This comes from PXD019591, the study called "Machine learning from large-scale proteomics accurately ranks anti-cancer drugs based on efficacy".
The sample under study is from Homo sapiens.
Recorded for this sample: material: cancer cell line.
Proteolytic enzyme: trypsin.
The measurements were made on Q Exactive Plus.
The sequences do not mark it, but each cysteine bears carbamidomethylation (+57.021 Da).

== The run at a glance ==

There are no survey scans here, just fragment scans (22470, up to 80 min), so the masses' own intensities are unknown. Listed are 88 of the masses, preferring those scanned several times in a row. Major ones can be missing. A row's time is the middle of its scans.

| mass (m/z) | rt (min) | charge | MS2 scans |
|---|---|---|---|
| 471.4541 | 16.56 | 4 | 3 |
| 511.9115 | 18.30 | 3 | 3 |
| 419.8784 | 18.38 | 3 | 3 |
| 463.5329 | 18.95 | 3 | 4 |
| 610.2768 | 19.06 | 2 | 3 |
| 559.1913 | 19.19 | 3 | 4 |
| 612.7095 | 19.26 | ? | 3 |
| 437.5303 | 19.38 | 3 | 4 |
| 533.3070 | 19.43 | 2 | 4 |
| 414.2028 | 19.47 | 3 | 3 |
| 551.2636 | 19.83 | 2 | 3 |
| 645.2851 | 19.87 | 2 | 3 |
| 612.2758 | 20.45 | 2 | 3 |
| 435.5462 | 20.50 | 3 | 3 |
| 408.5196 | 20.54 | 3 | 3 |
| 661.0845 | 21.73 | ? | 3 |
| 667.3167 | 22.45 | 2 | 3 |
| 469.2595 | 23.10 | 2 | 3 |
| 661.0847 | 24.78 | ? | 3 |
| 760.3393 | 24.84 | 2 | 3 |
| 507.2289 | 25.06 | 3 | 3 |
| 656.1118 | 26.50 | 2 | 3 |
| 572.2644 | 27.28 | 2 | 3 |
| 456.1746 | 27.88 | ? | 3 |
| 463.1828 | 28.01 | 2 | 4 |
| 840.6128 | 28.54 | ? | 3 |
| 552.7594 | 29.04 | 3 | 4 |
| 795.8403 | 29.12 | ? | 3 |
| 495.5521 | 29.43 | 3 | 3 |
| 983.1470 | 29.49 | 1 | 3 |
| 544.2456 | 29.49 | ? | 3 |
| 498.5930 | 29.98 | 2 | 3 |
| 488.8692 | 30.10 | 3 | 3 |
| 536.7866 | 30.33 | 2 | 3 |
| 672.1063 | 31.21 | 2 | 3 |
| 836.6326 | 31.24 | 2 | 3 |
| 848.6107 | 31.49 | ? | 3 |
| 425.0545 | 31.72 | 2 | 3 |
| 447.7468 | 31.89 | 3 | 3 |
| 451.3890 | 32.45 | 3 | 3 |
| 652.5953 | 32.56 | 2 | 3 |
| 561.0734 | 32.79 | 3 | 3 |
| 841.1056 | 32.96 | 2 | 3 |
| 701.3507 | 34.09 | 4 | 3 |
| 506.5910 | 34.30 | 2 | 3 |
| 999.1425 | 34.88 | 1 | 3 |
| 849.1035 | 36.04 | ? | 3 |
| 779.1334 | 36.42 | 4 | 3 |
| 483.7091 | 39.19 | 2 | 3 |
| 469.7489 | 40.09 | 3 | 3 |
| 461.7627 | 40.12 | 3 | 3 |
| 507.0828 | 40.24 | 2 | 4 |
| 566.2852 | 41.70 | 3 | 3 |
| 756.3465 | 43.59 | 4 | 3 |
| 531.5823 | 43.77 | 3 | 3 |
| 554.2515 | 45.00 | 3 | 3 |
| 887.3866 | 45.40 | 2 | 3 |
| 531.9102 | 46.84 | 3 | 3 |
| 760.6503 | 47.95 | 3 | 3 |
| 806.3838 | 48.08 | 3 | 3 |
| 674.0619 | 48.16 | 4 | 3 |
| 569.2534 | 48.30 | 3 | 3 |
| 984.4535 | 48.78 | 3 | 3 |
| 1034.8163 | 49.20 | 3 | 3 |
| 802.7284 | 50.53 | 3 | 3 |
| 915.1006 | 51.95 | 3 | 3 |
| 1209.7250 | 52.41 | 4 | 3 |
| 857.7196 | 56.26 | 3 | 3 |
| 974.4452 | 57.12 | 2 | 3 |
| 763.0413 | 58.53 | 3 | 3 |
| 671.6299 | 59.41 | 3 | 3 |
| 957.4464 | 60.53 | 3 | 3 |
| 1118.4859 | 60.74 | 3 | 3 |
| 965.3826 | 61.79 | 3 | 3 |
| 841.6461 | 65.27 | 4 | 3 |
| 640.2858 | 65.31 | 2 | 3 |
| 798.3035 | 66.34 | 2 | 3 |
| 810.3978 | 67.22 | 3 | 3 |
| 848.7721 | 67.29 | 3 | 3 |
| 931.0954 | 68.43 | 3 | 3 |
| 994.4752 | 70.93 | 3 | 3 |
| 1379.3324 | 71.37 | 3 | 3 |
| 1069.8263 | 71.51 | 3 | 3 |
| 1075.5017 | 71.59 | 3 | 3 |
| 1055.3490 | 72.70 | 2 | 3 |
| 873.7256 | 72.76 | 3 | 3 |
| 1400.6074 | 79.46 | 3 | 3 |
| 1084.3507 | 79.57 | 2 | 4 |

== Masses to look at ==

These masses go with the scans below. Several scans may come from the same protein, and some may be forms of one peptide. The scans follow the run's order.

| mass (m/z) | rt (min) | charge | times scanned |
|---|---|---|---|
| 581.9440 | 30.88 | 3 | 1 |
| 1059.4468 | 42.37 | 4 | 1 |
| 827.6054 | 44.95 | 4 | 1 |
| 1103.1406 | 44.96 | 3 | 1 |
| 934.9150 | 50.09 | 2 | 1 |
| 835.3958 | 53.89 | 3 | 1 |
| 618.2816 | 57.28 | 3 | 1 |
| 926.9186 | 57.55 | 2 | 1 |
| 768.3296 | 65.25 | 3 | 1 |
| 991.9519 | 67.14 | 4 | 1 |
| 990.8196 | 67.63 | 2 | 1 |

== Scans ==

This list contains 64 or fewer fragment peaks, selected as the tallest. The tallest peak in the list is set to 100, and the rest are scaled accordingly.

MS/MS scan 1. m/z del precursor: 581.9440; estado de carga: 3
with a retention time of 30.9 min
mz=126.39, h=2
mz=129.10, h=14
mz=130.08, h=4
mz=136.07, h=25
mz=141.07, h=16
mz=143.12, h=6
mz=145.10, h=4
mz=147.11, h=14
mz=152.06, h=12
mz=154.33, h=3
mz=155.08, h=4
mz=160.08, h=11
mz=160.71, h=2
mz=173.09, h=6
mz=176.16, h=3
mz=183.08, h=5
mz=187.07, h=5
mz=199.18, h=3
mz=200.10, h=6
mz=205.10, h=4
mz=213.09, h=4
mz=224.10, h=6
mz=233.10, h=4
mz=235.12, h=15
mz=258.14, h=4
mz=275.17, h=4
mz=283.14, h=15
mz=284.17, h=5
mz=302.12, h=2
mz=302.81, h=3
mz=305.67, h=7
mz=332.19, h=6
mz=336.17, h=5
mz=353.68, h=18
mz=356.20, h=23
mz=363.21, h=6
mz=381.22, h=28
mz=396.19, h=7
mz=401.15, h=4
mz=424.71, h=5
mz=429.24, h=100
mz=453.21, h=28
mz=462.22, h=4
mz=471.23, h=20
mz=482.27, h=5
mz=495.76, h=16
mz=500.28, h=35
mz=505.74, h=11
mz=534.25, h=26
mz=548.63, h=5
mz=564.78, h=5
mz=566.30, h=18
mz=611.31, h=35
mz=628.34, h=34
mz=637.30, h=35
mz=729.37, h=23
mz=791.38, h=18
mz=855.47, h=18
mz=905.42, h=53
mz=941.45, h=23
Assignment: AQRPDS(+79.97)PGGGLQAPGQK 99%
Source protein: Intracellular hyaluronan-binding protein 4 (HABP4, Q5JVS0)
Fragment annotation: y1 at 147.11; y2 at 275.17; y3 at 332.19; y4 at 429.24; y5 at 500.28; y6 at 628.34; y9 at 855.47; b2 at 200.10; b3 at 356.20; y1-H2O at 129.10; y1-NH3 at 130.08; y2-NH3 at 258.14; y6-NH3 at 611.31; b2-NH3 at 183.08; b6-H3PO4 at 637.30; b8-H3PO4 at 791.38; b8-H3PO4²⁺ at 396.19; b9-H3PO4²⁺ at 424.71; b10-H3PO4 at 905.42; b10-H3PO4²⁺ at 453.21; PG internal at 155.08; PD internal at 213.09; PGQ internal at 283.14

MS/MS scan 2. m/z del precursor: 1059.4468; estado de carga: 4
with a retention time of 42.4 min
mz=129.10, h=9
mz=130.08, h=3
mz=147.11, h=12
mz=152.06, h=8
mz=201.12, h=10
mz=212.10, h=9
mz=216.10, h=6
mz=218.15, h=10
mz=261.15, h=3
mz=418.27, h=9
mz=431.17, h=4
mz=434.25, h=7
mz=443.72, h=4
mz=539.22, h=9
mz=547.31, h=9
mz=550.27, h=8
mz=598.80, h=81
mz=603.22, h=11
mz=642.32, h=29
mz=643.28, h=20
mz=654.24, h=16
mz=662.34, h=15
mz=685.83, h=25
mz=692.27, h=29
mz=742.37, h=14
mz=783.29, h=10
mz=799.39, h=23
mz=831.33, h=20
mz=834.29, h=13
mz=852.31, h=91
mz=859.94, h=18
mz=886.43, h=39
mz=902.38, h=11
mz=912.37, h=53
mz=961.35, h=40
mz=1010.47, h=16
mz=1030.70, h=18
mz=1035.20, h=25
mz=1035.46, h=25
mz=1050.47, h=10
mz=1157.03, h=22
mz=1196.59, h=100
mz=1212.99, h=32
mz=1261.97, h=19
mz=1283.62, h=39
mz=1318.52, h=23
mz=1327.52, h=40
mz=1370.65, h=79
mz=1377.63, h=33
Assignment: NTADHDES(+79.97)PPRT(+79.97)PTGNAPSSESDIDISSPNVSHDESIAK 90% / NTADHDES(+79.97)PPRTPT(+79.97)GNAPSSESDIDISSPNVSHDESIAK 5%
Source protein: Histone acetyltransferase KAT7 (KAT7, O95251)
Fragment annotation (first sequence): y1 at 147.11; y2 at 218.15; y4 at 418.27; y5 at 547.31; y6 at 662.34; y7 at 799.39; y8 at 886.43; y8²⁺ at 443.72; y10²⁺ at 550.27; y11 at 1196.59; y11²⁺ at 598.80; y12 at 1283.62; y12²⁺ at 642.32; y13 at 1370.65; y13²⁺ at 685.83; y14²⁺ at 742.37; y27²⁺ at 1377.63; b2 at 216.10; b5 at 539.22; b6 at 654.24; b7 at 783.29; y1-H2O at 129.10; y1-NH3 at 130.08; y2-NH3 at 201.12; b8-H3PO4 at 852.31; b12-H3PO4²⁺ at 692.27; b17-H3PO4²⁺ at 912.37; b25-H3PO4²⁺ at 1327.52; PN internal at 212.10; SDID internal at 431.17; PSSESD internal at 603.22

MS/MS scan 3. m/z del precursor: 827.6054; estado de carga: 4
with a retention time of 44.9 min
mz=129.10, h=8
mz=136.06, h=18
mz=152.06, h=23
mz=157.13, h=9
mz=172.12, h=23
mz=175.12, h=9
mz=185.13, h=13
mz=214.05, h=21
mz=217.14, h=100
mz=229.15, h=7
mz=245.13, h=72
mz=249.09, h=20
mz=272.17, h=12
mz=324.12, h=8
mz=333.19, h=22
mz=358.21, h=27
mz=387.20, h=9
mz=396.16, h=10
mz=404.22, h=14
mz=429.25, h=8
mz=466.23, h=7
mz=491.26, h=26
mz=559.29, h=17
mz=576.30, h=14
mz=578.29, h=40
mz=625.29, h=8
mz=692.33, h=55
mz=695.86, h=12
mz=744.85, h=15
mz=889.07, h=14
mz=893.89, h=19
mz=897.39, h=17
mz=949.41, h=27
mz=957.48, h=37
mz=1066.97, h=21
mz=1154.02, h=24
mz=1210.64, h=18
Assignment: MLLAAGSAASGNNHRDDDTAS(+79.97)VTS(+79.97)LNSSATGR 20% / MLLAAGSAASGNNHRDDDTAS(+79.97)VT(+79.97)SLNSSATGR 15% / MLLAAGSAASGNNHRDDDTASVT(+79.97)S(+79.97)LNSSATGR 15% / MLLAAGS(+79.97)AASGNNHRDDDTASVT(+79.97)SLNSSATGR 5%
Source protein: Transcription initiation factor TFIID subunit 1 (TAF1, P21675), if the peptide is right
Fragment annotation (first sequence): y1 at 175.12; y3 at 333.19; y4 at 404.22; y5 at 491.26; y6 at 578.29; y7 at 692.33; b2 at 245.13; b3 at 358.21; b4 at 429.25; a2 at 217.14; LA-CO internal at 157.13; LA internal at 185.13

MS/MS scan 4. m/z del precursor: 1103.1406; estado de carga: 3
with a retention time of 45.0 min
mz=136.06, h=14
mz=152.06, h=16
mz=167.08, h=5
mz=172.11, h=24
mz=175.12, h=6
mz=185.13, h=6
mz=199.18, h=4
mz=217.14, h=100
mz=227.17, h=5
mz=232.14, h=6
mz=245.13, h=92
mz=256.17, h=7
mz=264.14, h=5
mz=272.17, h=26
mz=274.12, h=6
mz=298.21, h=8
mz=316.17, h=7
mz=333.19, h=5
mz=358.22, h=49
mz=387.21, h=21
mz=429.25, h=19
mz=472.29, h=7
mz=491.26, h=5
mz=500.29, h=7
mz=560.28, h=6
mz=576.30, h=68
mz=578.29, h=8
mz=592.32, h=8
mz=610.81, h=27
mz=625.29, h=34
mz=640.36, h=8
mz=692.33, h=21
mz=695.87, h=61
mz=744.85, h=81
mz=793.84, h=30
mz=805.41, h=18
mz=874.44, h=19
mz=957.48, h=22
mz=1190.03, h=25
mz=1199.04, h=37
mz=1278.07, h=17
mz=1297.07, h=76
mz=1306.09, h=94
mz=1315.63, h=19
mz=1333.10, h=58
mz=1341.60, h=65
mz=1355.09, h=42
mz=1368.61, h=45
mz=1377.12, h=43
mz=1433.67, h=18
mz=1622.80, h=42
Assignment: MLLAAGSAASGNNHRDDDTAS(+79.97)VTS(+79.97)LNSSATGR 25% / MLLAAGSAASGNNHRDDDTASVT(+79.97)S(+79.97)LNSSATGR 20% / MLLAAGS(+79.97)AASGNNHRDDDTASVTS(+79.97)LNSSATGR 10% / MLLAAGSAAS(+79.97)GNNHRDDDTASVTS(+79.97)LNSSATGR 10%
Source protein: Transcription initiation factor TFIID subunit 1 (TAF1, P21675), if the peptide is right
Fragment annotation (first sequence): y1 at 175.12; y2 at 232.14; y3 at 333.19; y5 at 491.26; y6 at 578.29; y7 at 692.33; y8 at 805.41; b2 at 245.13; b3 at 358.22; b4 at 429.25; b5 at 500.29; y6-H2O at 560.28; y9-H3PO4 at 874.44; a2 at 217.14; LAA internal at 256.17; LLA internal at 298.21

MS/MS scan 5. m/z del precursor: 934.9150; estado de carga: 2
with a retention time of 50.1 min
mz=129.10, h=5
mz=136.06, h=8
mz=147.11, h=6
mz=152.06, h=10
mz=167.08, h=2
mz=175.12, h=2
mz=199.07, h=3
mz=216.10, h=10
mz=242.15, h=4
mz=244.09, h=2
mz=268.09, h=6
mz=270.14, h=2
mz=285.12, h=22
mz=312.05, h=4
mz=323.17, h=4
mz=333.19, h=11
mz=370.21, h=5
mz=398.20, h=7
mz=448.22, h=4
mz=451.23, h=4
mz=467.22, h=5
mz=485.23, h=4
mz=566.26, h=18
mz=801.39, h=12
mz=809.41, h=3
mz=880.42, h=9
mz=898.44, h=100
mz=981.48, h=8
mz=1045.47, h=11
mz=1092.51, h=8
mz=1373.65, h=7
Assignment: SQS(+79.97)LSLQM(+15.99)PPQQDWK 95%
Source protein: AMP deaminase 3 (AMPD3, Q01432)
Fragment annotation: y1 at 147.11; y2 at 333.19; y3 at 448.22; y6 at 801.39; y7 at 898.44; y8 at 1045.47; y11 at 1373.65; b2 at 216.10; y1-H2O at 129.10; y7-H2O at 880.42; y8-CH4SO at 981.48; b2-NH3 at 199.07; b3-H3PO4 at 285.12; b4-H3PO4 at 398.20; b5-H3PO4 at 485.23; LQ internal at 242.15; QD internal at 244.09; PPQ internal at 323.17; PPQQ internal at 451.23; PPQQD internal at 566.26

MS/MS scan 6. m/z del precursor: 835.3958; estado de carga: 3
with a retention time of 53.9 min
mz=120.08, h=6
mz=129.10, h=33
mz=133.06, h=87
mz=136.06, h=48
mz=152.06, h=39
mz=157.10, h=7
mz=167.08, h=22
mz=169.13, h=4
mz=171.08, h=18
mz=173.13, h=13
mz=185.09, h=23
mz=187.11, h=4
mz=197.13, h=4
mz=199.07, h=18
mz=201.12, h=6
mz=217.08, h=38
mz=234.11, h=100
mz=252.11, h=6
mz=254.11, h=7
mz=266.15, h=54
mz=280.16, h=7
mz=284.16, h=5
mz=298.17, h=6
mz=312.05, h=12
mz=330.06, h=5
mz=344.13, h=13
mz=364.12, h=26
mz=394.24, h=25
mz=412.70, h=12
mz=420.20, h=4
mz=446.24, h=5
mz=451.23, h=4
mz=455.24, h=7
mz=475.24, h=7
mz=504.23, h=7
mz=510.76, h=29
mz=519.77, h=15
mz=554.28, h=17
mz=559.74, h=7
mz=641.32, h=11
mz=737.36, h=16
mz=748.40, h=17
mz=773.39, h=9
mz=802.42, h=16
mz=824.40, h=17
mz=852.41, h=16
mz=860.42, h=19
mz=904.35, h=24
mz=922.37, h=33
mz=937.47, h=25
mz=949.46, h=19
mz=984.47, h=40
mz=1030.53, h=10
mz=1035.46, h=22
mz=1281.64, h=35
Assignment: S(+79.97)PVKPMDSITSPSIAELHNSVTN 99%
Source protein: Zinc finger E-box-binding homeobox 2 (ZEB2, O60315)
Fragment annotation: y1 at 133.06; y2 at 234.11; y9 at 984.47; y12 at 1281.64; y12²⁺ at 641.32; b3 at 364.12; b8 at 922.37; b9 at 1035.46; y2-NH3 at 217.08; b2-H3PO4 at 167.08; b3-H3PO4 at 266.15; b4-H3PO4 at 394.24; b7-H3PO4 at 737.36; b8-H3PO4 at 824.40; b8-H2O at 904.35; b8-H3PO4²⁺ at 412.70; b9-H3PO4 at 937.47; b10-H3PO4²⁺ at 519.77; b10-H2O²⁺ at 559.74; SP-CO internal at 157.10; PV-CO internal at 169.13; SI-CO internal at 173.13; SP internal at 185.09; SV internal at 187.11; PV internal at 197.13; SI internal at 201.12; HN internal at 252.11; PSI-H2O internal at 280.16; PSI internal at 298.17; PMD internal at 344.13; AELH internal at 451.23

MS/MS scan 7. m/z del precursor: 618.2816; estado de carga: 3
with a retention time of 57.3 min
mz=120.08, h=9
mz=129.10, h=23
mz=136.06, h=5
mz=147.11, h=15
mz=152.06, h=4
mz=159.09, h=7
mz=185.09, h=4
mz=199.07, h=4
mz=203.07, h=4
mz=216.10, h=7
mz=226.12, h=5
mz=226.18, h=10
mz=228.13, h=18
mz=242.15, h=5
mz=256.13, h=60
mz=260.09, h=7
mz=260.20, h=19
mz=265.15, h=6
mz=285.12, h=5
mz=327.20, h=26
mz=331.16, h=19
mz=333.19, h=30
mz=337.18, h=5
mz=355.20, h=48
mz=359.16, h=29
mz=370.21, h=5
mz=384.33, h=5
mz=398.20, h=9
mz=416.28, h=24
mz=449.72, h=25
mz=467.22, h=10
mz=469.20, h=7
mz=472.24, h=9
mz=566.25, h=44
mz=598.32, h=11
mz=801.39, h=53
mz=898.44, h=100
Compared with scan 5, the neutral mass is about 15.99 Da lighter. Recurring here: that scan's b2, y1, y2, y6 and y7.
Assignment: SQS(+79.97)LSLQMPPQQDWK 60% / SQSLS(+79.97)LQMPPQQDWK 25% / S(+79.97)QSLSLQMPPQQDWK 10%
Source protein: AMP deaminase 3 (AMPD3, Q01432)
Fragment annotation (first sequence): y1 at 147.11; y2 at 333.19; y6 at 801.39; y7 at 898.44; y7²⁺ at 449.72; b2 at 216.10; y1-H2O at 129.10; b2-NH3 at 199.07; b3-H3PO4 at 285.12; b4-H3PO4 at 398.20; b6-H3PO4 at 598.32; PQQD internal at 469.20; PPQQD internal at 566.25; imm. W at 159.09

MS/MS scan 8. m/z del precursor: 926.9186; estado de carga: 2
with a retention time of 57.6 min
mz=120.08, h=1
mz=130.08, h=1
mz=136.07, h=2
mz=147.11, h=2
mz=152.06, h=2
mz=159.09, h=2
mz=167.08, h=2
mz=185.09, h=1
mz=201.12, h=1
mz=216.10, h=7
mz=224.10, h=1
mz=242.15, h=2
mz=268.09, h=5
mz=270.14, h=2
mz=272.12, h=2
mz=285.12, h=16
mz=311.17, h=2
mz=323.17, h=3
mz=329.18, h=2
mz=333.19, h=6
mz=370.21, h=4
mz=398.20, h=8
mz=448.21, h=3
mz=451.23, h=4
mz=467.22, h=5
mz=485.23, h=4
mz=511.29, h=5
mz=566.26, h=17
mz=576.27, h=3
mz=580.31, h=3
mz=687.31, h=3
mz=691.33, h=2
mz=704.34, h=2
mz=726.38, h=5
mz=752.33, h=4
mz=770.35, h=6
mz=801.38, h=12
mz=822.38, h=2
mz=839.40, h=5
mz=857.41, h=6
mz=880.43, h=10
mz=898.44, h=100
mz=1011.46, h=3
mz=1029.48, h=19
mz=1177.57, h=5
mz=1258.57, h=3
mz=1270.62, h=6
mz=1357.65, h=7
Against scan 5, the neutral mass is about 15.99 Da lighter. Recurring here: that scan's b2, y1, y2, y3, y6 and y7. Shifted by that mass: that scan's y8 to 1029.48, y11 to 1357.65.
Assignment: SQS(+79.97)LSLQMPPQQDWK 95%
Source protein: AMP deaminase 3 (AMPD3, Q01432)
Fragment annotation: y1 at 147.11; y2 at 333.19; y3 at 448.21; y4 at 576.27; y5 at 704.34; y6 at 801.38; y7 at 898.44; y8 at 1029.48; y10 at 1270.62; y11 at 1357.65; b2 at 216.10; y1-NH3 at 130.08; y5-NH3 at 687.31; y7-H2O at 880.43; y8-H2O at 1011.46; b3-H3PO4 at 285.12; b4-H3PO4 at 398.20; b5-H3PO4 at 485.23; b7-H3PO4 at 726.38; b8-H3PO4 at 857.41; LS internal at 201.12; LQ internal at 242.15; SLQ-H2O internal at 311.17; PPQ internal at 323.17; SLQ internal at 329.18; PPQQ internal at 451.23; PPQQD internal at 566.26; PPQQDW internal at 752.33; imm. W at 159.09

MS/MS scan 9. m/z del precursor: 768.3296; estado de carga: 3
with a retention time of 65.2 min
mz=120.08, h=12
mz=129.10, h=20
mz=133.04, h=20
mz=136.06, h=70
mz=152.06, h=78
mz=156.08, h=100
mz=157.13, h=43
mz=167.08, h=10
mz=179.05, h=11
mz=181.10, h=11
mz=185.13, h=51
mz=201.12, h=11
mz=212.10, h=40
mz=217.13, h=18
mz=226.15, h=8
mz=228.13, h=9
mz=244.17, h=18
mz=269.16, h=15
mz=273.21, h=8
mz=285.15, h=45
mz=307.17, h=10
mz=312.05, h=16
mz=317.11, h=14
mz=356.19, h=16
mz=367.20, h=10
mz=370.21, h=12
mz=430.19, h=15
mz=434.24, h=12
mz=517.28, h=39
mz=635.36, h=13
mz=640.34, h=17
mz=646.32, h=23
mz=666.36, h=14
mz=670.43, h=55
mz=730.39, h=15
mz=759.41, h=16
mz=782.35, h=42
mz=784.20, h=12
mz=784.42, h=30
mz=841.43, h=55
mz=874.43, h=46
Assignment: LAINSDLCCS(+79.97)SQDLEFTLH 45% / LAINSDLCCSS(+79.97)QDLEFTLH 30% / LAINS(+79.97)DLCCSSQDLEFTLH 10%
Source protein: Protein phosphatase 1 regulatory subunit 3D (PPP1R3D, O95685)
Fragment annotation (first sequence): y1 at 156.08; y2 at 269.16; y3 at 370.21; y4 at 517.28; y5 at 646.32; y6 at 759.41; y7 at 874.43; b2 at 185.13; a2 at 157.13; NSD internal at 317.11; INSD internal at 430.19; imm. F at 120.08; imm. C(cam) at 133.04

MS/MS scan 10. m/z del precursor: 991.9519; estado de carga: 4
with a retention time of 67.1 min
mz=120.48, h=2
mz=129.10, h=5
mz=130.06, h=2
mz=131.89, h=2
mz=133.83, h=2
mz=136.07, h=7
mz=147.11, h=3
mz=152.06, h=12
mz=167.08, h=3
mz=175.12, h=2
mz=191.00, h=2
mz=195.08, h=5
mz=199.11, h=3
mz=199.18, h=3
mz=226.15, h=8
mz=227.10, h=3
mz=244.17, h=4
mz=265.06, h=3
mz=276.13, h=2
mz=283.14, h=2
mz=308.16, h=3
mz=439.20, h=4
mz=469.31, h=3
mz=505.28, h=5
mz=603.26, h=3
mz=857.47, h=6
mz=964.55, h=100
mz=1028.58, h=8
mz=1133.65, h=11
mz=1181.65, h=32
Assignment: LLEDS(+79.97)DS(+79.97)EDEAAPS(+79.97)PLQPALRPNPTAILDEAPKPK 45%
Source protein: Splicing factor YJU2 (YJU2, Q9BW85), if the peptide is right
Fragment annotation: y1 at 147.11; y2 at 244.17; y4 at 469.31; y18²⁺ at 964.55; y19²⁺ at 1028.58; y21²⁺ at 1133.65; y1-H2O at 129.10; y2-H2O at 226.15; a2 at 199.18; PT internal at 199.11; PS(+79.97) internal at 265.06; PS(+79.97)PLQ internal at 603.26

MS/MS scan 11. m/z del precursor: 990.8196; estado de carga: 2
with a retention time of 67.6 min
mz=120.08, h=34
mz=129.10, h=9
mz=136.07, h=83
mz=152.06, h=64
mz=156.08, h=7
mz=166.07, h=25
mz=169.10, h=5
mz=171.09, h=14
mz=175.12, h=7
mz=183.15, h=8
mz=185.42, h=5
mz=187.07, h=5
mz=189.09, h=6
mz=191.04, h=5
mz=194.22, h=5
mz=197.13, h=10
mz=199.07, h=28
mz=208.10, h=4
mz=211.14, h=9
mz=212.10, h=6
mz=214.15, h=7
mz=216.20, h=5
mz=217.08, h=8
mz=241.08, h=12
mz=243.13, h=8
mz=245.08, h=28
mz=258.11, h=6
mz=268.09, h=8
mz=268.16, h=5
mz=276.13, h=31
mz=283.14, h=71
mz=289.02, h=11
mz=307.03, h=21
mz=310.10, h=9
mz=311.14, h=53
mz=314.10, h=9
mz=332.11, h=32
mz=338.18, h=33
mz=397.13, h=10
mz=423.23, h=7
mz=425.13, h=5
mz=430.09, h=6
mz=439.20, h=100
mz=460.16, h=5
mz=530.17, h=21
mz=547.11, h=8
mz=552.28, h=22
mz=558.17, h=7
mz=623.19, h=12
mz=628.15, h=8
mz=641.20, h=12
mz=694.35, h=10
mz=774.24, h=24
Assignment: YFQISQDEDES(+79.97)ES(+79.97)ED 60% / YFQIS(+79.97)QDEDESES(+79.97)ED 30%
Source protein: Ribosomal protein eL22-like (RPL22L1, Q6P5R6)
Fragment annotation (first sequence): y3 at 430.09; b2 at 311.14; b3 at 439.20; b4 at 552.28; y2-H2O at 245.08; y3-H3PO4 at 332.11; y5-H3PO4 at 628.15; a2 at 283.14; FQ internal at 276.13; imm. F at 120.08; imm. Y at 136.07

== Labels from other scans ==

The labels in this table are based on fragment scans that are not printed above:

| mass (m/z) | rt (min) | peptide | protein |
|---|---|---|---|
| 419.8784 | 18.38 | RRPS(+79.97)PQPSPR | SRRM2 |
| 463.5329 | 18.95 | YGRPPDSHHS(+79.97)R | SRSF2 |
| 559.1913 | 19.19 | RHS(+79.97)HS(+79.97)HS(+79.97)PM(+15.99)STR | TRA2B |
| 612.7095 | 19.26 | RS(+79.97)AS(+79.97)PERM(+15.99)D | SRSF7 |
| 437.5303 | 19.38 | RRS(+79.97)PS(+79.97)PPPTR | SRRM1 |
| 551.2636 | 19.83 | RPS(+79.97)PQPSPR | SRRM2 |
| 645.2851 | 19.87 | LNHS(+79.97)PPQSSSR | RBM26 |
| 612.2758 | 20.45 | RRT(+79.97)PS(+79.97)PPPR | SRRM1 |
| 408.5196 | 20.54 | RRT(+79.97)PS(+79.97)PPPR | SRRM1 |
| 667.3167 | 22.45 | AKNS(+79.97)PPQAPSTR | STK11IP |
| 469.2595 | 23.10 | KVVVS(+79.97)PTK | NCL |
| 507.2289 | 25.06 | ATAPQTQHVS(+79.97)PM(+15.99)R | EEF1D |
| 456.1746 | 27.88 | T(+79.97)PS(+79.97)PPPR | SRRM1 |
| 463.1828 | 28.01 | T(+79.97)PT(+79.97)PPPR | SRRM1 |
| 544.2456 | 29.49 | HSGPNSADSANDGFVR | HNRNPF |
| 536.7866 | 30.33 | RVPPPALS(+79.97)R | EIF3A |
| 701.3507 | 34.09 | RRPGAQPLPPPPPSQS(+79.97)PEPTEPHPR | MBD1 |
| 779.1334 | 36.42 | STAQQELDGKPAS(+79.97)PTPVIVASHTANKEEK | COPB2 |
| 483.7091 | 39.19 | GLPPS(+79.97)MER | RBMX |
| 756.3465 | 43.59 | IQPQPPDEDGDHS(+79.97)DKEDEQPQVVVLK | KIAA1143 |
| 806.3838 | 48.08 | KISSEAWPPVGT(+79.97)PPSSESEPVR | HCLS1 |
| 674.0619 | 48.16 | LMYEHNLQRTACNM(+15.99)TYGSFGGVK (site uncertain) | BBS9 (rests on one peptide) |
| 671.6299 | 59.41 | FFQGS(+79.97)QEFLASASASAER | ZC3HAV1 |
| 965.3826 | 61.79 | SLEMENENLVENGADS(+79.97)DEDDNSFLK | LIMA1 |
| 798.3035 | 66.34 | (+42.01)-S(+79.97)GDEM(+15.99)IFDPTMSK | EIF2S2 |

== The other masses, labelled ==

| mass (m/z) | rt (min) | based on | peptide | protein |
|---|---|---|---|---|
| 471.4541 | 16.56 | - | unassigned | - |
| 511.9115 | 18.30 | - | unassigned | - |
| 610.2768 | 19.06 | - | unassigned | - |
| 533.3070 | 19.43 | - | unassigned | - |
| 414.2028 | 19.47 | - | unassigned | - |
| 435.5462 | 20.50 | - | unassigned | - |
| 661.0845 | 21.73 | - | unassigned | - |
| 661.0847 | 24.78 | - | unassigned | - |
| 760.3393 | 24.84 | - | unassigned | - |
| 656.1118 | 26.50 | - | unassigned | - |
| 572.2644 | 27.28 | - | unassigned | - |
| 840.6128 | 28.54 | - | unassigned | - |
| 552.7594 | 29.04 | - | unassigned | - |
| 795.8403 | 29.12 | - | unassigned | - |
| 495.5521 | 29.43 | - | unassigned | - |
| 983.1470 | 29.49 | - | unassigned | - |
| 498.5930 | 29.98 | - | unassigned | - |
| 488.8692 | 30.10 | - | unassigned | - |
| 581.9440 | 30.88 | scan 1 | AQRPDS(+79.97)PGGGLQAPGQK | HABP4 |
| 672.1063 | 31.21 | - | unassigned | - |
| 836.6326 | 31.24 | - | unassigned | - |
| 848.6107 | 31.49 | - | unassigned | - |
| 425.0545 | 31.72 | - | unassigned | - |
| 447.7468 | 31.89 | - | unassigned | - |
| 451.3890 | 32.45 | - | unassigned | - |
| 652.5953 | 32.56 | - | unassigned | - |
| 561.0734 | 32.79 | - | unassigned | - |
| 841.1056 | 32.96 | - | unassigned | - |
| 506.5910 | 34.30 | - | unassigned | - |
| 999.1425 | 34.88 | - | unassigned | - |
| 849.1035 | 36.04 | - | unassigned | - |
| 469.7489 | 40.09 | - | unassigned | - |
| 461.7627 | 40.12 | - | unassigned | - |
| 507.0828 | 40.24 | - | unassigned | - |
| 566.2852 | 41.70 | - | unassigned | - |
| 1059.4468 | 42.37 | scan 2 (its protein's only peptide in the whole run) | NTADHDES(+79.97)PPRT(+79.97)PTGNAPSSESDIDISSPNVSHDESIAK (site uncertain) | KAT7 (rests on one peptide) |
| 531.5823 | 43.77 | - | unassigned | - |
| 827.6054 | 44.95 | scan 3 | MLLAAGSAASGNNHRDDDTAS(+79.97)VTS(+79.97)LNSSATGR (only a guess) | TAF1, if the peptide is right |
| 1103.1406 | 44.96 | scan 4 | MLLAAGSAASGNNHRDDDTAS(+79.97)VTS(+79.97)LNSSATGR (only a guess) | TAF1, if the peptide is right |
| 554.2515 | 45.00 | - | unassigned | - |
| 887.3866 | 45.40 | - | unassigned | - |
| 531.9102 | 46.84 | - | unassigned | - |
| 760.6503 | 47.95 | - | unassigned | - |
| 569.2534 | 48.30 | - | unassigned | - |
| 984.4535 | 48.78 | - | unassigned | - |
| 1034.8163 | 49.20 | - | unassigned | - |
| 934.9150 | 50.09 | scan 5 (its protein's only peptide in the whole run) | SQS(+79.97)LSLQM(+15.99)PPQQDWK | AMPD3 (rests on one peptide) |
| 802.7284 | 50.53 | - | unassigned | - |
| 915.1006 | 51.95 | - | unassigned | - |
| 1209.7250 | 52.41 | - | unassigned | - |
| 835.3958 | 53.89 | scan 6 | S(+79.97)PVKPMDSITSPSIAELHNSVTN | ZEB2 |
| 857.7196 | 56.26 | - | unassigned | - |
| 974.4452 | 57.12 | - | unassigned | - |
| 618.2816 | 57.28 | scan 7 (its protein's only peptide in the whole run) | SQS(+79.97)LSLQMPPQQDWK (site uncertain) | AMPD3 (rests on one peptide) |
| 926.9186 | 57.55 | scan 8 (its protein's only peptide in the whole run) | SQS(+79.97)LSLQMPPQQDWK | AMPD3 (rests on one peptide) |
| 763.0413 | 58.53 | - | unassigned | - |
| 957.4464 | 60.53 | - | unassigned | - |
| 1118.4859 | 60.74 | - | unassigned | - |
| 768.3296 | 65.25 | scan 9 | LAINSDLCCS(+79.97)SQDLEFTLH (site uncertain) | PPP1R3D |
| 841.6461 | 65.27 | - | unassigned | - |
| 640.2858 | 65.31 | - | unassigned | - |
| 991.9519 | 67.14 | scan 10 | LLEDS(+79.97)DS(+79.97)EDEAAPS(+79.97)PLQPALRPNPTAILDEAPKPK (only a guess) | YJU2, if the peptide is right |
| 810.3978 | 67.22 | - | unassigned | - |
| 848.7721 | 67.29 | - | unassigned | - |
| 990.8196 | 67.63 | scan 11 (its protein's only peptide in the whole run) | YFQISQDEDES(+79.97)ES(+79.97)ED (site uncertain) | RPL22L1 (rests on one peptide) |
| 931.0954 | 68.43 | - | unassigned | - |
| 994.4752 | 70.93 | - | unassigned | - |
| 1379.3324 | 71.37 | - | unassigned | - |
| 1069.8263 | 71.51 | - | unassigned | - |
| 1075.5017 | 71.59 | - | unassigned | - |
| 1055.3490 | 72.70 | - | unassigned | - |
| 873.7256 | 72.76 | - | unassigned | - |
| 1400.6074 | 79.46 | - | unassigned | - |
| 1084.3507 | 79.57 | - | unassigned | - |